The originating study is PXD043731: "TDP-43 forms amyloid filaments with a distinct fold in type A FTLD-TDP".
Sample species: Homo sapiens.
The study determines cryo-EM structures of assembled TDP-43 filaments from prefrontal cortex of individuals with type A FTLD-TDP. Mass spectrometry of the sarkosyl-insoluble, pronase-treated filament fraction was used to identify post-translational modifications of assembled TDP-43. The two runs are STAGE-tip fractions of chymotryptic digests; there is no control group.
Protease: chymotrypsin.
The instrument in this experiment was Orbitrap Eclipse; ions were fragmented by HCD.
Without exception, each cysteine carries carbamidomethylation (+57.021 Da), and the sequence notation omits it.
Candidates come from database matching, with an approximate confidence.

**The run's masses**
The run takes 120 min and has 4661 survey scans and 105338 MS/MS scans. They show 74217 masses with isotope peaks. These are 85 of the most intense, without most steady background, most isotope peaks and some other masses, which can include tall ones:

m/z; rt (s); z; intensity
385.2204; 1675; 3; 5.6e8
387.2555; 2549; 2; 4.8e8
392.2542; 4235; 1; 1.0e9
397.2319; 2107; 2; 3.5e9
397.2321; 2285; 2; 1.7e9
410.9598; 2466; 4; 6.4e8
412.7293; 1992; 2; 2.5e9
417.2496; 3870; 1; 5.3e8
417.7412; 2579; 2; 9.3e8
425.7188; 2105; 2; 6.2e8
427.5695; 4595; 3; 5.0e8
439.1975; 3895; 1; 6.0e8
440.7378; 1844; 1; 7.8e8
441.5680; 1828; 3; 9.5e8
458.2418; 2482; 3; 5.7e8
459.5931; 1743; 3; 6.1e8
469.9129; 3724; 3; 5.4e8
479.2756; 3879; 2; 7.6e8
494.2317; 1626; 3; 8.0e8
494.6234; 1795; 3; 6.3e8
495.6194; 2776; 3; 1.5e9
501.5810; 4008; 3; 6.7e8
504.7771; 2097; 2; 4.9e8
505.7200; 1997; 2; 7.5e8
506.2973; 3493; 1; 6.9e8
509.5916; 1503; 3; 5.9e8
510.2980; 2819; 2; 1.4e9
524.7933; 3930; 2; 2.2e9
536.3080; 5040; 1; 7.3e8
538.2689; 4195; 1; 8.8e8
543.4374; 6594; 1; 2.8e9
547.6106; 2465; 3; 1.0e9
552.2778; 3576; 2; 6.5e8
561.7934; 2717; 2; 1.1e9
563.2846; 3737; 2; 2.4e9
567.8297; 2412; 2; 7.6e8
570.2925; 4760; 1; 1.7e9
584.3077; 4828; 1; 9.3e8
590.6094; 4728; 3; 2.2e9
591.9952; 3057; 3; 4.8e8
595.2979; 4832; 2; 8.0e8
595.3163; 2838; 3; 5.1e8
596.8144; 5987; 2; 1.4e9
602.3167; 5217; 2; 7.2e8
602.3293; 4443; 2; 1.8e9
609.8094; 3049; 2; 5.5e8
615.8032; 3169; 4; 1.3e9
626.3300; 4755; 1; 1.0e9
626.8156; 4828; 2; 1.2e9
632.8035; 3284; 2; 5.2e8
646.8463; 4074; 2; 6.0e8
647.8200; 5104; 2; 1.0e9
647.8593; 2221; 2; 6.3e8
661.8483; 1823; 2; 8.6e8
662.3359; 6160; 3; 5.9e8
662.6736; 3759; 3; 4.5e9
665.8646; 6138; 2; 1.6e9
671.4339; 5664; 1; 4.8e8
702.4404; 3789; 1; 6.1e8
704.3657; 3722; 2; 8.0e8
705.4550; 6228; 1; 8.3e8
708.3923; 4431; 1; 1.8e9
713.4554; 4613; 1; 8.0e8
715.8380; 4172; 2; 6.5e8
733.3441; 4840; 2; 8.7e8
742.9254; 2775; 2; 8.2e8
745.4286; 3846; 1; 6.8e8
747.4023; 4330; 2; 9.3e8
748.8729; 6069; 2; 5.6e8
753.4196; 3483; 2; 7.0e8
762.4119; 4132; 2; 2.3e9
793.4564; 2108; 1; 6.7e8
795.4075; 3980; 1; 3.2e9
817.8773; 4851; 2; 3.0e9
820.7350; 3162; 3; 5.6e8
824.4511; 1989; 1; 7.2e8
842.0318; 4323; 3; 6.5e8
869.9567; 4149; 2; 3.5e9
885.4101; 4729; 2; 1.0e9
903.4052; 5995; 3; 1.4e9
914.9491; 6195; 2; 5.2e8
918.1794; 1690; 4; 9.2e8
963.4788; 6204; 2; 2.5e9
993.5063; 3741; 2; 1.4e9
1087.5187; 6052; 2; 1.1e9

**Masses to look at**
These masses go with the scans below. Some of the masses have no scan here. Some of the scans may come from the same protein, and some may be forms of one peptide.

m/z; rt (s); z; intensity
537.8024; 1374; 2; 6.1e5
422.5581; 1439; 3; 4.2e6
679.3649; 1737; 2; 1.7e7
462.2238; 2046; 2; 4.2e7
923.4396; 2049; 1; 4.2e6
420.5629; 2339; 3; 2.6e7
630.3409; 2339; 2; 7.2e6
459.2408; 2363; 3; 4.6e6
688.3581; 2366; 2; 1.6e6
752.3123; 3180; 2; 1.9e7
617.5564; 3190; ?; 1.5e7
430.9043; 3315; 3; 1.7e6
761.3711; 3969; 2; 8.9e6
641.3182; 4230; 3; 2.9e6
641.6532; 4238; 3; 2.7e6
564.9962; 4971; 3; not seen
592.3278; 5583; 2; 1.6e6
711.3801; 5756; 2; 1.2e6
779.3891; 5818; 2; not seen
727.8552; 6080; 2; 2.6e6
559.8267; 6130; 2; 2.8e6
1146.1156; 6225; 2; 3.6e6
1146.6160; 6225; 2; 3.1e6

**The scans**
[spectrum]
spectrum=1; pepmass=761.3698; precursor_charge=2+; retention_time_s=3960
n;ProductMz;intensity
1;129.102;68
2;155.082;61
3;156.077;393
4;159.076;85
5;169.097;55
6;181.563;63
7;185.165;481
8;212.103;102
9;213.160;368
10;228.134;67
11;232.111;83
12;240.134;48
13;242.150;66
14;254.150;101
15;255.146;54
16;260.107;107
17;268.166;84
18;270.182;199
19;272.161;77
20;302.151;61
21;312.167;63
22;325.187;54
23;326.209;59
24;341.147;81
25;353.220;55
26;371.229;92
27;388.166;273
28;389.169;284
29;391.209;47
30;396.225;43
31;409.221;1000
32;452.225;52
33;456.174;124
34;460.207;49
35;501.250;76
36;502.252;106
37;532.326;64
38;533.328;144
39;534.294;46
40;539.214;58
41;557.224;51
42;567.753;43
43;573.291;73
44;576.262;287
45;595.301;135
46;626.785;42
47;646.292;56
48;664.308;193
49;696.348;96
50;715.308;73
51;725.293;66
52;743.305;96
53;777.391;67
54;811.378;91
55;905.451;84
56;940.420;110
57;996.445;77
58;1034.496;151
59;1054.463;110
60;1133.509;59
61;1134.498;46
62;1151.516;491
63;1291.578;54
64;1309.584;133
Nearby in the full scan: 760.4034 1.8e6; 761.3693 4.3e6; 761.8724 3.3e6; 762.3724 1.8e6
Peak labels: 156.077 y1+ | 255.146 y2+ | 312.167 y3+ | 409.221 y4+ | 595.301 y5+ | 696.348 y6+ | 811.378 y7+ | 940.420 y8+ | 1054.463 y9+ | 1151.516 y10+ | 576.262 y10++ | 626.785 y11++ | 1309.584 y12+ | 213.160 b2+ | 270.182 b3+ | 371.229 b4+ | 391.209 y4-H2O+ | 1133.509 y10-H2O+ | 1134.498 y10-NH3+ | 567.753 y10-NH3++ | 1291.578 y12-H2O+ | 646.292 y12-H2O++ | 353.220 b4-H2O+ | 185.165 a2+ | 155.082 internal PG | 159.076 internal GT | 212.103 internal PN | 254.150 internal PGV | 272.161 internal LGT | 341.147 internal PNE | 456.174 internal PNED | 557.224 internal PNEDT | 743.305 internal PNEDTW
Peptide call: VLGTPNEDTWPGVH
Assignment confidence: high

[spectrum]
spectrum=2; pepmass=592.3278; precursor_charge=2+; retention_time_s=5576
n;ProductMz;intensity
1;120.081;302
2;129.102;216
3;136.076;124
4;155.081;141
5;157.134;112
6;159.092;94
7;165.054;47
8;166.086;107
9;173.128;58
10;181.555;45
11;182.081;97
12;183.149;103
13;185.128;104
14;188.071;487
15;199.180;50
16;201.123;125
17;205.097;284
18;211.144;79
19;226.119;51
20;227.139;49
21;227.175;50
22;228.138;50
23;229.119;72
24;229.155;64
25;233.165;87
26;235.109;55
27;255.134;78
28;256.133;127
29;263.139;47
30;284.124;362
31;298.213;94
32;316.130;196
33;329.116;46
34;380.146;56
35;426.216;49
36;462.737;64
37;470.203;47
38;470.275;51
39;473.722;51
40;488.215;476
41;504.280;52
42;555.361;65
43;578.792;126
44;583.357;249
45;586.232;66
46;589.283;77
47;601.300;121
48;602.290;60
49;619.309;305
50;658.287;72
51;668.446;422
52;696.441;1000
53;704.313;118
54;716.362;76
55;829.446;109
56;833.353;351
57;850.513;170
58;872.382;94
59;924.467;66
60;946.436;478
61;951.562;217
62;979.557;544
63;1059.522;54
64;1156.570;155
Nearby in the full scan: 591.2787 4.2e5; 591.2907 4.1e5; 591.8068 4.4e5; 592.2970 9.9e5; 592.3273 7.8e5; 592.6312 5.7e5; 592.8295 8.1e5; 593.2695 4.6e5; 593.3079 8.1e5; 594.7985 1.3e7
Peak labels: 205.097 y1+ | 488.215 y4+ | 601.300 y5+ | 470.275 b4+ | 583.357 b5+ | 696.441 b6+ | 850.513 b8+ | 979.557 b9+ | 316.130 y2-H2O+ | 470.203 y4-H2O+ | 555.361 a5+ | 668.446 a6+ | 951.562 a9+ | 284.124 internal PGE | 159.092 immonium W
Peptide call: VRDVLLPGEW
Assignment confidence: high
Another precursor seems to contribute: KDLFDPIIEDRHGGY [z=3] - 182.081 y1+ | 504.280 b4+ | 589.283 y5+ | 619.309 b5+ | 704.313 y6+ | 716.362 b6+ | 829.446 b7+ | 833.353 y7+ | 946.436 y8+ | 1059.522 y9+ | 1156.570 y10+

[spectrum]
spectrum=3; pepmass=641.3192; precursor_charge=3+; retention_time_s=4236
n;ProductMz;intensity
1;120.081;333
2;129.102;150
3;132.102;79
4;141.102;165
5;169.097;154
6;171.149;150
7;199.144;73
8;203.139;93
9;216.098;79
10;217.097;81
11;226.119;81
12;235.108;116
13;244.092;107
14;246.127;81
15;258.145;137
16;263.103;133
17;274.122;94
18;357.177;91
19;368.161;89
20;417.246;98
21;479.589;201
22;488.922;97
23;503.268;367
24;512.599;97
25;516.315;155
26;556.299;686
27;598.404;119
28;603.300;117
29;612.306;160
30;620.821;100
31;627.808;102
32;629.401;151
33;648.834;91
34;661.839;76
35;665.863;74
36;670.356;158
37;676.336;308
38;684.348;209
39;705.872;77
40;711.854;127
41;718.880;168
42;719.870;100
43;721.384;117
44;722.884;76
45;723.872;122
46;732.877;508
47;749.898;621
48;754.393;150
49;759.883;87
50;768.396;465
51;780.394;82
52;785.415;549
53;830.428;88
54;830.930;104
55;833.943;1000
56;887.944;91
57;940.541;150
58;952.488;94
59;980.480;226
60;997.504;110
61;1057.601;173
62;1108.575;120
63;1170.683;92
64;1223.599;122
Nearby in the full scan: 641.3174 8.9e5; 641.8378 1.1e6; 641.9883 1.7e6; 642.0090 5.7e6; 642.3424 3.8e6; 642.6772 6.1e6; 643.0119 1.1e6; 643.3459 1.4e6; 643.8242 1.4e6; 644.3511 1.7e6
Peak labels: 132.102 y1+ | 417.246 y3+ | 516.315 y4+ | 629.401 y5+ | 1057.601 y9+ | 1170.683 y10+ | 665.863 y11++ | 722.884 y12++ | 830.428 y14++ | 887.944 y15++ | 263.103 b2+ | 235.108 a2+ | 120.081 immonium F | 830.930 y14++ isotope
Peptide call: FDTNNCLGDQKLVERL
Assignment confidence: fairly high

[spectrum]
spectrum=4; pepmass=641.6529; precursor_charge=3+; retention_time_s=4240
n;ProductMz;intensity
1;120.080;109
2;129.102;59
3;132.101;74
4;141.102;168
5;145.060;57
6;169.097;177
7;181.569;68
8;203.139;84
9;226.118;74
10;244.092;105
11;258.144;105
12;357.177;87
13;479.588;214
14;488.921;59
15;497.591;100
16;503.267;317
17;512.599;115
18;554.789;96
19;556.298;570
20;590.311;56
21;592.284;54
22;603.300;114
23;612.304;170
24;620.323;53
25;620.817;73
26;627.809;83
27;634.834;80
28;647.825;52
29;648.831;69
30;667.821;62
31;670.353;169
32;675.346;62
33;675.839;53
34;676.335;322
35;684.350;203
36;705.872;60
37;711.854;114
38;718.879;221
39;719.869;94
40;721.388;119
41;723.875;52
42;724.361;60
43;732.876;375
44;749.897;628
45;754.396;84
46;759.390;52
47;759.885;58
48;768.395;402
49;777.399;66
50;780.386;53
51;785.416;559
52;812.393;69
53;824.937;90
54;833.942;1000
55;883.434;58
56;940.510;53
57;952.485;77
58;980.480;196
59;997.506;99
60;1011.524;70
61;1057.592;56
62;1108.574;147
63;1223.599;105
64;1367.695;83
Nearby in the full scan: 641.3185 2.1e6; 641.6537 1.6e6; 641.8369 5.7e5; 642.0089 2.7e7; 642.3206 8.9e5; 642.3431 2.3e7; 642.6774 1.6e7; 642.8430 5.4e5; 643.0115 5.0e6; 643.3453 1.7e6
Peak labels: 132.101 y1+ | 1057.592 y9+ | 120.080 immonium F
Peptide call: FDTNNCLGDQKLVERL picked at isotope +1
Assignment confidence: very low
Could also be: SATPQAQVEAEGPTPGKSAP - very low
More than one peptide fits the precursor and some of the fragments.

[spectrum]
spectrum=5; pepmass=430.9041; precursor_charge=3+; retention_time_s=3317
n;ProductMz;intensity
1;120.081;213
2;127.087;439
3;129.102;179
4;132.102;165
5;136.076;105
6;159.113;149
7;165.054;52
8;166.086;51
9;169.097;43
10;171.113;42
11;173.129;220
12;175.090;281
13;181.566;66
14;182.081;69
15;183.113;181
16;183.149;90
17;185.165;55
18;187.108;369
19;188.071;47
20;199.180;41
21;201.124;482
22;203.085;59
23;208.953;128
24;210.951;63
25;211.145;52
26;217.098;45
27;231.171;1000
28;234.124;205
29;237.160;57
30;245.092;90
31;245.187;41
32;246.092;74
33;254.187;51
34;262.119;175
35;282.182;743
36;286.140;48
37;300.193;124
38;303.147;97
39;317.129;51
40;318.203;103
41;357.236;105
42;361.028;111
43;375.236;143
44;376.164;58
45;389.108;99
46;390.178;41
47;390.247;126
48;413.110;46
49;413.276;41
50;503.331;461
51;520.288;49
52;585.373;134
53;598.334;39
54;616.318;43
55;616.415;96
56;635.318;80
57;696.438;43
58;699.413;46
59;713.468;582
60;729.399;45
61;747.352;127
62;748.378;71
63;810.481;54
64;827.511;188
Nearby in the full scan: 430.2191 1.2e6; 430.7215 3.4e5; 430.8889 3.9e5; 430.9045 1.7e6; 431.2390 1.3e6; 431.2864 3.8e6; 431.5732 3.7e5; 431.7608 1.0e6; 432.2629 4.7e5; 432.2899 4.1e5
Peak labels: 390.247 y3+ | 503.331 y4+ | 616.415 y5+ | 713.468 y6+ | 357.236 y6++ | 827.511 y7+ | 203.085 b2+ | 317.129 b3+ | 129.102 y1-H2O+ | 696.438 y6-NH3+ | 810.481 y7-NH3+ | 175.090 a2+ | 376.164 internal NFN | 120.081 immonium F
Peptide call: AMNFNPIISRK
Assignment confidence: high

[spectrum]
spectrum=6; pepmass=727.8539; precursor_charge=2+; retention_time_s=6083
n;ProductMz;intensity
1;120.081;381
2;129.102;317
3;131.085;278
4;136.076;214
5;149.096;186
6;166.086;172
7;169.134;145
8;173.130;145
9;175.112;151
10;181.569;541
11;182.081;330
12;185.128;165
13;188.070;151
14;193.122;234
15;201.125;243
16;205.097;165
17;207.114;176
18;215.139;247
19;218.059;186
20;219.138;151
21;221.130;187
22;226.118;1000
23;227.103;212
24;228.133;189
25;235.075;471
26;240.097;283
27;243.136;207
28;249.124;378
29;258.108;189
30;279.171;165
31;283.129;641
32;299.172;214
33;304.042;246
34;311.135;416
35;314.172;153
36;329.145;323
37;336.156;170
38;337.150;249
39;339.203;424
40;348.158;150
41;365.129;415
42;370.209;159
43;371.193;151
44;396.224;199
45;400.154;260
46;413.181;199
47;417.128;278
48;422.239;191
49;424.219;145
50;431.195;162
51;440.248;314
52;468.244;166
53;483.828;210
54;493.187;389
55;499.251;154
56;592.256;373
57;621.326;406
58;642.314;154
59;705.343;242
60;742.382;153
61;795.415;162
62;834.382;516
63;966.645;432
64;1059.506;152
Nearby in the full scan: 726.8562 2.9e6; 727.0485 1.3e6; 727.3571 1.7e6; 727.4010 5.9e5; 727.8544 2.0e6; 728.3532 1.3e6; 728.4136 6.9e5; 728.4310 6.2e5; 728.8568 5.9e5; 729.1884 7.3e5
Peak labels: 182.081 y1+ | 283.129 y2+ | 621.326 y5+ | 218.059 b2+ | 365.129 b3+ | 493.187 b4+ | 592.256 b5+ | 705.343 b6+ | 834.382 b7+ | 339.203 internal PQL | 440.248 internal PQLT | 468.244 internal LEPQ | 120.081 immonium F | 136.076 immonium Y
Peptide call: CGFQVLEPQLTY
Assignment confidence: high

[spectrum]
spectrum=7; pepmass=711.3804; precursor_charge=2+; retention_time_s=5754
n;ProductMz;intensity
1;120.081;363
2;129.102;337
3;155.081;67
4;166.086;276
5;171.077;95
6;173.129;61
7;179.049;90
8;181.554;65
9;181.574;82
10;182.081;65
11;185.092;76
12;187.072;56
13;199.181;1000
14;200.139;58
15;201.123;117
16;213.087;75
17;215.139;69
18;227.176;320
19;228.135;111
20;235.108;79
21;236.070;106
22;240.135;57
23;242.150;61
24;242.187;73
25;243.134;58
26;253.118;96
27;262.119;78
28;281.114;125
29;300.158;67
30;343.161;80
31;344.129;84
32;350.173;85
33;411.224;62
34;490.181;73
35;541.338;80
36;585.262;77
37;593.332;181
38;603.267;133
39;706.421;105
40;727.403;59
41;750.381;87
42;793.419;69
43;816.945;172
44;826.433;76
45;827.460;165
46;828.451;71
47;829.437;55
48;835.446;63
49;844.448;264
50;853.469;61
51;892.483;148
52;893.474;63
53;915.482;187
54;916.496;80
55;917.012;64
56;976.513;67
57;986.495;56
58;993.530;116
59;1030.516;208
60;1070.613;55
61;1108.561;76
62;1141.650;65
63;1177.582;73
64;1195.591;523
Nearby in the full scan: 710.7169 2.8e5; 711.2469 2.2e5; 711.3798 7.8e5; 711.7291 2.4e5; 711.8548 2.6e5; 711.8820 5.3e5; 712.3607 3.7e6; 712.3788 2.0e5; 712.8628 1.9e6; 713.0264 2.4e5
Peak labels: 166.086 y1+ | 281.114 y2+ | 593.332 y5+ | 706.421 y6+ | 835.446 y7+ | 892.483 y8+ | 993.530 y9+ | 1108.561 y10+ | 1195.591 y11+ | 227.176 b2+ | 829.437 b8+ | 1070.613 b10+ | 1141.650 b11+ | 976.513 y9-NH3+ | 1177.582 y11-H2O+ | 411.224 b4-H2O+ | 199.181 a2+ | 173.129 internal IS-CO | 187.072 internal GE | 201.123 internal IS | 215.139 internal EL-CO | 242.187 internal LK | 243.134 internal EL | 300.158 internal GEL | 120.081 immonium F
Peptide call: LISDTGELKLADF
Assignment confidence: high

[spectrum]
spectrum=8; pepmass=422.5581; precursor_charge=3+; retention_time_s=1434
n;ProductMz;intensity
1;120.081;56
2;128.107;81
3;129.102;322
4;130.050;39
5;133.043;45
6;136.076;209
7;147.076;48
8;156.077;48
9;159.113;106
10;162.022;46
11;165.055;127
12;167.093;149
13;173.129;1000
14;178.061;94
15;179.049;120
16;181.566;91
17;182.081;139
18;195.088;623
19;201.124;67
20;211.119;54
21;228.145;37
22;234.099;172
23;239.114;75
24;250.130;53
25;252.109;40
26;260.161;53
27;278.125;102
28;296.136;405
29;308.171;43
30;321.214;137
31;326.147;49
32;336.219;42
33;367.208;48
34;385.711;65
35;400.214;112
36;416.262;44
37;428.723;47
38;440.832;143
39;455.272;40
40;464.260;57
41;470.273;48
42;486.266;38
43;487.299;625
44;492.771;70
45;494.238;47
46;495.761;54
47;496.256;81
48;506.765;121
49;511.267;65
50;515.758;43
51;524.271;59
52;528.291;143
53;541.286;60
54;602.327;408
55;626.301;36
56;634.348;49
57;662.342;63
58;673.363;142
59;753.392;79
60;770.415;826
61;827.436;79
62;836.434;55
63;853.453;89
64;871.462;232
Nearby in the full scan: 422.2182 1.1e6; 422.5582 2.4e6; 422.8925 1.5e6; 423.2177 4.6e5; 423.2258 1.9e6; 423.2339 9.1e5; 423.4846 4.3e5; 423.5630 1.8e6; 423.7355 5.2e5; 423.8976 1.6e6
Peak labels: 147.076 y1+ | 260.161 y2+ | 416.262 y3+ | 487.299 y4+ | 602.327 y5+ | 673.363 y6+ | 770.415 y7+ | 385.711 y7++ | 871.462 y8+ | 201.124 b2+ | 496.256 b5+ | 130.050 y1-NH3+ | 470.273 y4-NH3+ | 753.392 y7-NH3+ | 853.453 y8-H2O+ | 495.761 y9-H2O++ | 524.271 y10-H2O++ | 173.129 a2+ | 167.093 internal GH-CO | 195.088 internal GH | 211.119 internal HT-CO | 228.145 internal AR | 239.114 internal HT | 278.125 internal GHT-H2O | 296.136 internal GHT | 308.171 internal IGH
Peptide call: SIGHTPADARIQ
Assignment confidence: high

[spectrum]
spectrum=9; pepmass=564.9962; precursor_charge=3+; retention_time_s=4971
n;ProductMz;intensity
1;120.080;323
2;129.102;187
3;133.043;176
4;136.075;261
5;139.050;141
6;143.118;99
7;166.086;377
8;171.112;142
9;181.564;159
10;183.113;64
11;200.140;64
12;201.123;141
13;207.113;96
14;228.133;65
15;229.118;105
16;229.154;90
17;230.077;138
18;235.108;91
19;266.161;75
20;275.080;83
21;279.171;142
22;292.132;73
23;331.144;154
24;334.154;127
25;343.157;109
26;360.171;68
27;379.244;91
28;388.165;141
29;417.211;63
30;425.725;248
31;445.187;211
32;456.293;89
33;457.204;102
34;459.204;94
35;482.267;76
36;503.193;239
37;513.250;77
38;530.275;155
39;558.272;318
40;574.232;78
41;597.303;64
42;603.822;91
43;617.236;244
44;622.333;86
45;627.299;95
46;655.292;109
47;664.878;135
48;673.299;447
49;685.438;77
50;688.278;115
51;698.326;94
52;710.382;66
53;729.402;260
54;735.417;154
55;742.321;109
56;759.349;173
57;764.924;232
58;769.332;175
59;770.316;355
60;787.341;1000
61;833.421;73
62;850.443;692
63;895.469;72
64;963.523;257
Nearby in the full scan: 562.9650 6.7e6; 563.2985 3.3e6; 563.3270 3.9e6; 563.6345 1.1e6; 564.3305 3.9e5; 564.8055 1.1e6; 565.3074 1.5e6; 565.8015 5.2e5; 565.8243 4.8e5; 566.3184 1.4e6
Peak labels: no ion series assigned
Peptide call: no confident match

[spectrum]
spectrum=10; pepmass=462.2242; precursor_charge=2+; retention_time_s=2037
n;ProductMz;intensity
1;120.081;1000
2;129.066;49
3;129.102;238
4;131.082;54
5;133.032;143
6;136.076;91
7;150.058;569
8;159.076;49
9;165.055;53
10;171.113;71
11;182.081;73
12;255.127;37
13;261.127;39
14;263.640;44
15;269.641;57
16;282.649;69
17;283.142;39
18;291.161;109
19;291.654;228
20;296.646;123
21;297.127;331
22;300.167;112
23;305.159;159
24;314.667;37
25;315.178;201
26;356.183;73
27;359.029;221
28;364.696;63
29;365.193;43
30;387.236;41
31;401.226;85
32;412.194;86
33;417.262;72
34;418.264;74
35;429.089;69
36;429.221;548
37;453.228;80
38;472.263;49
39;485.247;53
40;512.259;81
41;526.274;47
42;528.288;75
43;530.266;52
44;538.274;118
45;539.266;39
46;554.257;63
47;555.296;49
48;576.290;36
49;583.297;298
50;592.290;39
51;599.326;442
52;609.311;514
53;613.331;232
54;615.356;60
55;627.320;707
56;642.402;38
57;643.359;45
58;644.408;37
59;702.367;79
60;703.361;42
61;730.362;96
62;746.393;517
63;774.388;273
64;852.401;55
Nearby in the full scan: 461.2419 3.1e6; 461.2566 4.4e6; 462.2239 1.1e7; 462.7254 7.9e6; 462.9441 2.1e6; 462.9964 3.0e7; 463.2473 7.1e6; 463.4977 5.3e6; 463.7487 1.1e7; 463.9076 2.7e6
Peak labels: 150.058 y1+ | 297.127 y2+ | 852.401 y7+ | 159.076 b2+ | 315.178 b3+ | 429.221 b4+ | 526.274 b5+ | 263.640 b5++ | 627.320 b6+ | 774.388 b7+ | 412.194 b4-NH3+ | 255.127 b5-NH3++ | 609.311 b6-H2O+ | 305.159 b6-H2O++ | 131.082 a2+ | 401.226 a4+ | 599.326 a6+ | 746.393 a7+ | 120.081 immonium F
Peptide call: ASRNPTFM
Assignment confidence: fairly high
Could also be: AQDVGRMF - very low
More than one peptide fits the precursor and some of the fragments.

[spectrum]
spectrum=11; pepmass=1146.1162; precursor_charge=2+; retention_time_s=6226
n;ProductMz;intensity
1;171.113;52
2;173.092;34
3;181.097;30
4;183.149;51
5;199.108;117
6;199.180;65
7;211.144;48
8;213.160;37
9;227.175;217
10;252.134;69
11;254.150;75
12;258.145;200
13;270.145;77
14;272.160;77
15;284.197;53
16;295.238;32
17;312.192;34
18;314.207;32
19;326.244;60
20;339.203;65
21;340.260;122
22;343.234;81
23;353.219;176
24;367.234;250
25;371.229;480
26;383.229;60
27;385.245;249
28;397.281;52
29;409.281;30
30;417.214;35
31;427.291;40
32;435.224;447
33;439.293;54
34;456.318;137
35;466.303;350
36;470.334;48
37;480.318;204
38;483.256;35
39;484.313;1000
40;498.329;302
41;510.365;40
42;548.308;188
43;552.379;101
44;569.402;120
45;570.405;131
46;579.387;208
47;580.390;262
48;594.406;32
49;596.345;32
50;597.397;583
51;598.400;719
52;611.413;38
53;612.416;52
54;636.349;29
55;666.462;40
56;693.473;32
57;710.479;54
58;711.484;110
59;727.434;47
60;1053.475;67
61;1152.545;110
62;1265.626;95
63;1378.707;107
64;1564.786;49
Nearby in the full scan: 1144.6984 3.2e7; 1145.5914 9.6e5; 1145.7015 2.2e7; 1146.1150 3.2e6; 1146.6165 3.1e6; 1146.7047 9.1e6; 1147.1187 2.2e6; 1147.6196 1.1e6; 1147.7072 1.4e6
Peak labels: 727.434 y7+ | 636.349 b6+ | 1053.475 b10+ | 1152.545 b11+ | 1265.626 b12+ | 1378.707 b13+ | 1564.786 b14+ | 227.175 y2-H2O+ | 284.197 y3-H2O+ | 371.229 y4-H2O+
Peptide call: SLQGIHGDMNVILWPIQSGIL
Assignment confidence: fairly high

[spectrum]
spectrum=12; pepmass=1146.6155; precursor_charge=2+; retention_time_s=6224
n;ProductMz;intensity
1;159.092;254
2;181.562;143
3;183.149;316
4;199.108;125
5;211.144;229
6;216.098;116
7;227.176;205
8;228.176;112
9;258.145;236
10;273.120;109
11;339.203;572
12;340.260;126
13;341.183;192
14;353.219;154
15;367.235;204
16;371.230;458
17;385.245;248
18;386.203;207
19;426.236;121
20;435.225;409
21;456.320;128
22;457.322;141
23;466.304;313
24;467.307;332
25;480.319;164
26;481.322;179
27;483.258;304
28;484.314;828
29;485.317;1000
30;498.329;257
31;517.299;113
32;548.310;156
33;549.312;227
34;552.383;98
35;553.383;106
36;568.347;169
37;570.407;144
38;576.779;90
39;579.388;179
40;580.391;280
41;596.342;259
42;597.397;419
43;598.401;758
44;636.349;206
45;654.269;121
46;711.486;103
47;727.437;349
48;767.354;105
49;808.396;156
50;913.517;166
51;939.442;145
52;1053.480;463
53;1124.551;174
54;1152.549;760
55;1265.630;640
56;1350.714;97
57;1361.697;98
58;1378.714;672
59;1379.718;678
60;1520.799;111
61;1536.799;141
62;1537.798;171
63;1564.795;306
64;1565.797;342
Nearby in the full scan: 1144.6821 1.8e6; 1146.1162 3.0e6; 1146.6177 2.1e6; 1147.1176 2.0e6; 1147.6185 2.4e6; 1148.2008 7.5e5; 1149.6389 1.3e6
Peak labels: 517.299 y5+ | 727.437 y7+ | 913.517 y8+ | 386.203 b4+ | 636.349 b6+ | 808.396 b8+ | 939.442 b9+ | 1053.480 b10+ | 1152.549 b11+ | 576.779 b11++ | 1265.630 b12+ | 1378.714 b13+ | 1564.795 b14+ | 227.176 y2-H2O+ | 371.230 y4-H2O+ | 1361.697 b13-NH3+ | 1124.551 a11+ | 1350.714 a13+ | 1536.799 a14+ | 258.145 internal SGI | 273.120 internal QSG | 339.203 internal PIQ | 426.236 internal PIQS | 483.258 internal PIQSG | 596.342 internal PIQSGI | 159.092 immonium W | 1379.718 b13+ isotope | 1537.798 a14+ isotope | 1565.797 b14+ isotope
Peptide call: SLQGIHGDMNVILWPIQSGIL picked at isotope +1
Assignment confidence: high

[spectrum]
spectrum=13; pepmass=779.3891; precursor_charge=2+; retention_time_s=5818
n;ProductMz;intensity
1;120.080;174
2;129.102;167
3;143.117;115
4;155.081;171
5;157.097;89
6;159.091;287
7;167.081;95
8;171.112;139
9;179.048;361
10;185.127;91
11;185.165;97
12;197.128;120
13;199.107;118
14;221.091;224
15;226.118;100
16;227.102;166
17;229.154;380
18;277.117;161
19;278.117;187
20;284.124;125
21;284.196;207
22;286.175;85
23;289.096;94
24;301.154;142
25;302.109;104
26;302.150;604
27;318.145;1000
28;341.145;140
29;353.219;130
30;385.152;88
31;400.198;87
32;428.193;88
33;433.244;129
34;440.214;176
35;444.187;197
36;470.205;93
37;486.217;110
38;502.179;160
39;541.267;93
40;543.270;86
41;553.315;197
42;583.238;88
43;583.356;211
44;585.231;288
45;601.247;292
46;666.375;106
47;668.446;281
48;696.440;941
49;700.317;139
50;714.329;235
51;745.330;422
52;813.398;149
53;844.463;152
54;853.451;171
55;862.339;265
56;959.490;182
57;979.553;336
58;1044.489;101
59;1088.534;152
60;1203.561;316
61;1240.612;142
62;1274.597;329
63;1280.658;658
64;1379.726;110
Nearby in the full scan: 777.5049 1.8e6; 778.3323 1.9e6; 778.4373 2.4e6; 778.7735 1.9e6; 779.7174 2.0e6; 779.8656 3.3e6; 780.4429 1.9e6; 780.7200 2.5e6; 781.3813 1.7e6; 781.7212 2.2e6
Relative to scan 2, this peptide measures about 374.12 Da heavier. Shared peaks include scan 2's b5+, b6+ and b9+. Shifted by that mass: scan 2's y4+ to 862.339 (y7+ here).
Peak labels: 179.048 y1+ | 278.117 y2+ | 862.339 y7+ | 583.356 b5+ | 696.440 b6+ | 979.553 b9+ | 1280.658 b11+ | 1379.726 b12+ | 668.446 a6+ | 284.124 internal PGE | 470.205 internal PGEW | 585.231 internal PGEWD | 159.091 immonium W
Peptide call: VRDVLLPGEWDVC
Assignment confidence: fairly high

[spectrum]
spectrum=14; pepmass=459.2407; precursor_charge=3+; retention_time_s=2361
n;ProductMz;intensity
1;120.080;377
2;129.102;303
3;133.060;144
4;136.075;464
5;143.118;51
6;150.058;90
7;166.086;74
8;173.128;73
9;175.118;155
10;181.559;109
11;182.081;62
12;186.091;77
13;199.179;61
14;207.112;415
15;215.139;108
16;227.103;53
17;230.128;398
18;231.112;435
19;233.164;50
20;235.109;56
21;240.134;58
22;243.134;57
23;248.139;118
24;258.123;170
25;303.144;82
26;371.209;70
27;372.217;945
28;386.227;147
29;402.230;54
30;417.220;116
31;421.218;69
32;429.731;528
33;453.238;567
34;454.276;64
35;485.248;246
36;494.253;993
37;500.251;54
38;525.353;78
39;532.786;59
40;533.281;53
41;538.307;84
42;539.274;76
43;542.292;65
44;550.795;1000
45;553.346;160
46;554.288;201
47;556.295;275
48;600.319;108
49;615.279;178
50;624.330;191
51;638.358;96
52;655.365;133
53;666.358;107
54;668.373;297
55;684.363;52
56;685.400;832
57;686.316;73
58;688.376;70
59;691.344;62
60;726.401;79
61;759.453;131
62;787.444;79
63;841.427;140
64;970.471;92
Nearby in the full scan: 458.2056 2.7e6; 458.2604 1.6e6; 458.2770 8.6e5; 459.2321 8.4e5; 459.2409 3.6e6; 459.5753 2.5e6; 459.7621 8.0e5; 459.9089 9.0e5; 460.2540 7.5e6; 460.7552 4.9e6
Peak labels: 175.118 y1+ | 417.220 y3+ | 372.217 y6++ | 429.731 y7++ | 494.253 y8++ | 550.795 y9++ | 624.330 y10++ | 556.295 y4-NH3+ | 655.365 y5-NH3+ | 726.401 y6-NH3+ | 841.427 y7-NH3+ | 421.218 y7-NH3++ | 970.471 y8-NH3+ | 485.248 y8-H2O++ | 258.123 b2-H2O+ | 371.209 b3-H2O+ | 500.251 b4-H2O+ | 615.279 b5-H2O+ | 686.316 b6-H2O+ | 248.139 a2+ | 453.238 parent-H2O+++ | 215.139 internal LE-CO | 243.134 internal LE | 120.080 immonium F
Peptide call: QFLEDAVRNQR
Assignment confidence: high

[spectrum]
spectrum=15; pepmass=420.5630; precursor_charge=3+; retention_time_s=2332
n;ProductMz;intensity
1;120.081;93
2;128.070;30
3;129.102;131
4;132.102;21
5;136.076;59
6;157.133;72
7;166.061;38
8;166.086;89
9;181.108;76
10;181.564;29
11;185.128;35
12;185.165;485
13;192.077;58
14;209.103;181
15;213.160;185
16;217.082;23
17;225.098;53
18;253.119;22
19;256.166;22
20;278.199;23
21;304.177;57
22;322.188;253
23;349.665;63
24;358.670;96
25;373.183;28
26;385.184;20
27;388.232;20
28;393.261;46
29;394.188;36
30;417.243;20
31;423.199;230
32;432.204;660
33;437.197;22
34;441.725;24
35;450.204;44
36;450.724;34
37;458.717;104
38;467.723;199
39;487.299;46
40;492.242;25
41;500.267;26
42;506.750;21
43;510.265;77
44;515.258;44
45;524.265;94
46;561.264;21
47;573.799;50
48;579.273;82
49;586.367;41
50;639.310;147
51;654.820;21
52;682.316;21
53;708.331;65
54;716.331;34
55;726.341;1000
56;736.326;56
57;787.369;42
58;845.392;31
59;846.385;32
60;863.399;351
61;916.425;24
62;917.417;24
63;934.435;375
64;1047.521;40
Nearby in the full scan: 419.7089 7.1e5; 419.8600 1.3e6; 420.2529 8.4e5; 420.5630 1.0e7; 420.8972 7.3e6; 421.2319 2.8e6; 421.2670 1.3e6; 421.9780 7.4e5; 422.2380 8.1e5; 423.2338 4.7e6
Peak labels: 166.086 y1+ | 253.119 y2+ | 510.265 y4+ | 639.310 y5+ | 726.341 y6+ | 863.399 y7+ | 432.204 y7++ | 934.435 y8+ | 467.723 y8++ | 1047.521 y9+ | 524.265 y9++ | 573.799 y10++ | 213.160 b2+ | 708.331 y6-H2O+ | 845.392 y7-H2O+ | 423.199 y7-H2O++ | 916.425 y8-H2O+ | 917.417 y8-NH3+ | 458.717 y8-H2O++ | 515.258 y9-H2O++ | 185.165 a2+ | 157.133 internal LA-CO | 181.108 internal AH-CO | 185.128 internal LA | 209.103 internal AH | 217.082 internal SE | 225.098 internal HS | 322.188 internal LAH | 373.183 internal SER | 120.081 immonium F
Peptide call: IVLAHSERTSF
Assignment confidence: high

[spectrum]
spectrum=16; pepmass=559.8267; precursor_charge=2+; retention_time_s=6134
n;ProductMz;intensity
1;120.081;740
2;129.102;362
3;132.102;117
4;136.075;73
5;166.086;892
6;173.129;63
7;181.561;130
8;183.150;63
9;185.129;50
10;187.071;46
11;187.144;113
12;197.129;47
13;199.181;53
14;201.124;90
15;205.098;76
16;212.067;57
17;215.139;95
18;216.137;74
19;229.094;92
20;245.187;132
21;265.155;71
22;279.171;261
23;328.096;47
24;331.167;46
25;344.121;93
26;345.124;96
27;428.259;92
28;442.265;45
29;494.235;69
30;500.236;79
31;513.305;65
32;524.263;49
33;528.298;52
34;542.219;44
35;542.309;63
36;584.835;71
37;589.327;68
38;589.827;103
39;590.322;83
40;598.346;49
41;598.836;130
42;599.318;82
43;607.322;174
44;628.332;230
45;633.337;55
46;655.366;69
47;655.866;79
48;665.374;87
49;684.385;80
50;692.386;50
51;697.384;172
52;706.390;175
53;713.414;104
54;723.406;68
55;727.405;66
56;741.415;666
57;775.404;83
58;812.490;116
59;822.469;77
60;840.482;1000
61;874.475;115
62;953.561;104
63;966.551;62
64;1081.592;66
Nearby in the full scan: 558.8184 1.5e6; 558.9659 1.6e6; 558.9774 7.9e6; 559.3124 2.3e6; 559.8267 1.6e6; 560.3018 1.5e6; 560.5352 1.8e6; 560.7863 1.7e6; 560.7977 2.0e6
Peak labels: 166.086 y1+ | 279.171 y2+ | 442.265 b4+ | 513.305 b5+ | 628.332 b6+ | 741.415 b7+ | 840.482 b8+ | 953.561 b9+ | 723.406 b7-H2O+ | 822.469 b8-H2O+ | 812.490 a8+ | 187.071 internal AD | 120.081 immonium F
Peptide call: KLEAADLVIF
Assignment confidence: high

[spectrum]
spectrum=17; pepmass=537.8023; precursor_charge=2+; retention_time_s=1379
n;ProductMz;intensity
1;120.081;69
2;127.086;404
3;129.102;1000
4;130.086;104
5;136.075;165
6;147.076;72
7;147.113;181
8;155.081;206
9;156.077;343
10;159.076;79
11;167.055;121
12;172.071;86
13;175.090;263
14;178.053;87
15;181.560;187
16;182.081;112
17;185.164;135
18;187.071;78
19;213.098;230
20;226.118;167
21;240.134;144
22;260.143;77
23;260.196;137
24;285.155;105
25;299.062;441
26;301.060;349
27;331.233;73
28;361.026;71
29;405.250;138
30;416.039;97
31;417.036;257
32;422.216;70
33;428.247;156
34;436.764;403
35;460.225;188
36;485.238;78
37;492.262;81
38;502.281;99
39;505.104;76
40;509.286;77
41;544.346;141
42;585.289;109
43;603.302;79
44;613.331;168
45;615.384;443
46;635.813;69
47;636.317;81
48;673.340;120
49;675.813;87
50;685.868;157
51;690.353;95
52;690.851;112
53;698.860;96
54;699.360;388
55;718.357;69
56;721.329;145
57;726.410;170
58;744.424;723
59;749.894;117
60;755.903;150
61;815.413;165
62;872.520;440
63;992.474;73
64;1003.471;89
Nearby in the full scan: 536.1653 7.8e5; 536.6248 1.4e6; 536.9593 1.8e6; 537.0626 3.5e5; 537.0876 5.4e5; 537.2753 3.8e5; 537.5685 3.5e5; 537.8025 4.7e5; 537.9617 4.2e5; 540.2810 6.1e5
Peak labels: 147.113 y1+ | 260.196 y2+ | 331.233 y3+ | 544.346 y6+ | 615.384 y7+ | 744.424 y8+ | 872.520 y9+ | 436.764 y9++ | 502.281 y10++ | 460.225 b4+ | 673.340 b7+ | 815.413 b9+ | 129.102 y1-H2O+ | 130.086 y1-NH3+ | 726.410 y8-H2O+ | 428.247 y9-NH3++ | 175.090 a2+ | 285.155 internal AAAA
Peptide call: AMKEAAAAALK
Assignment confidence: high

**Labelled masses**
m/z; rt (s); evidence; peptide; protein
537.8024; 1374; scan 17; AMKEAAAAALK; NQO1
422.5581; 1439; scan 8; SIGHTPADARIQ; NQO1
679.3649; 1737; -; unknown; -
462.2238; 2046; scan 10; ASRNPTFM; AP2A1 (or a close relative)
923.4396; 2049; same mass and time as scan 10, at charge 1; ASRNPTFM; AP2A1 (or a close relative)
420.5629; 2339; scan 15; IVLAHSERTSF; NQO1
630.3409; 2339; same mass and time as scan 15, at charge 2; IVLAHSERTSF; NQO1
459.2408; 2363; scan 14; QFLEDAVRNQR; TRIM28
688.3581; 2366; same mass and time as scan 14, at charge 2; QFLEDAVRNQR; TRIM28
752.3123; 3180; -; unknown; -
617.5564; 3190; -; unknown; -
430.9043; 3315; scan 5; AMNFNPIISRK; NQO1
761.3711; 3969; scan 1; VLGTPNEDTWPGVH; CDK14
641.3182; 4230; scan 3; FDTNNCLGDQKLVERL; SMARCA5
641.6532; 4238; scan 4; FDTNNCLGDQKLVERL picked at isotope +1 (only a guess); SMARCA5, if the peptide is right
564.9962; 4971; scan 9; unknown; -
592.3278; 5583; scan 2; VRDVLLPGEW; SMARCA5
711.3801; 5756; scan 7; LISDTGELKLADF; CDK14
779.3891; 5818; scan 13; VRDVLLPGEWDVC; SMARCA5
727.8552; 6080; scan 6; CGFQVLEPQLTY; NQO1
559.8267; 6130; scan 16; KLEAADLVIF; NQO1
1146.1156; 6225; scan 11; SLQGIHGDMNVILWPIQSGIL; NQO1
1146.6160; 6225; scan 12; SLQGIHGDMNVILWPIQSGIL picked at isotope +1; NQO1

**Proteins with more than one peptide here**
- Scans 1 and 7: 2 peptides of Cyclin-dependent kinase 14 (CDK14, O94921). These scans cover residues 263-275 and 348-361 of its 469 residues.
- Scans 2, 3 and 13: 3 peptides of SWI/SNF-related matrix-associated actin-dependent regulator of chromatin subfamily A member 5 (SMARCA5, O60264). These scans cover residues 271-283 and 369-384 of its 1052 residues. Scan 4 may belong here too.
- Scans 5, 6, 8, 11, 12, 15, 16 and 17: 7 peptides of NAD(P)H dehydrogenase [quinone] 1 (NQO1, P15559). These scans cover residues 8-18, 21-31, 44-54, 91-100, 157-177 and 180-203 of its 274 residues.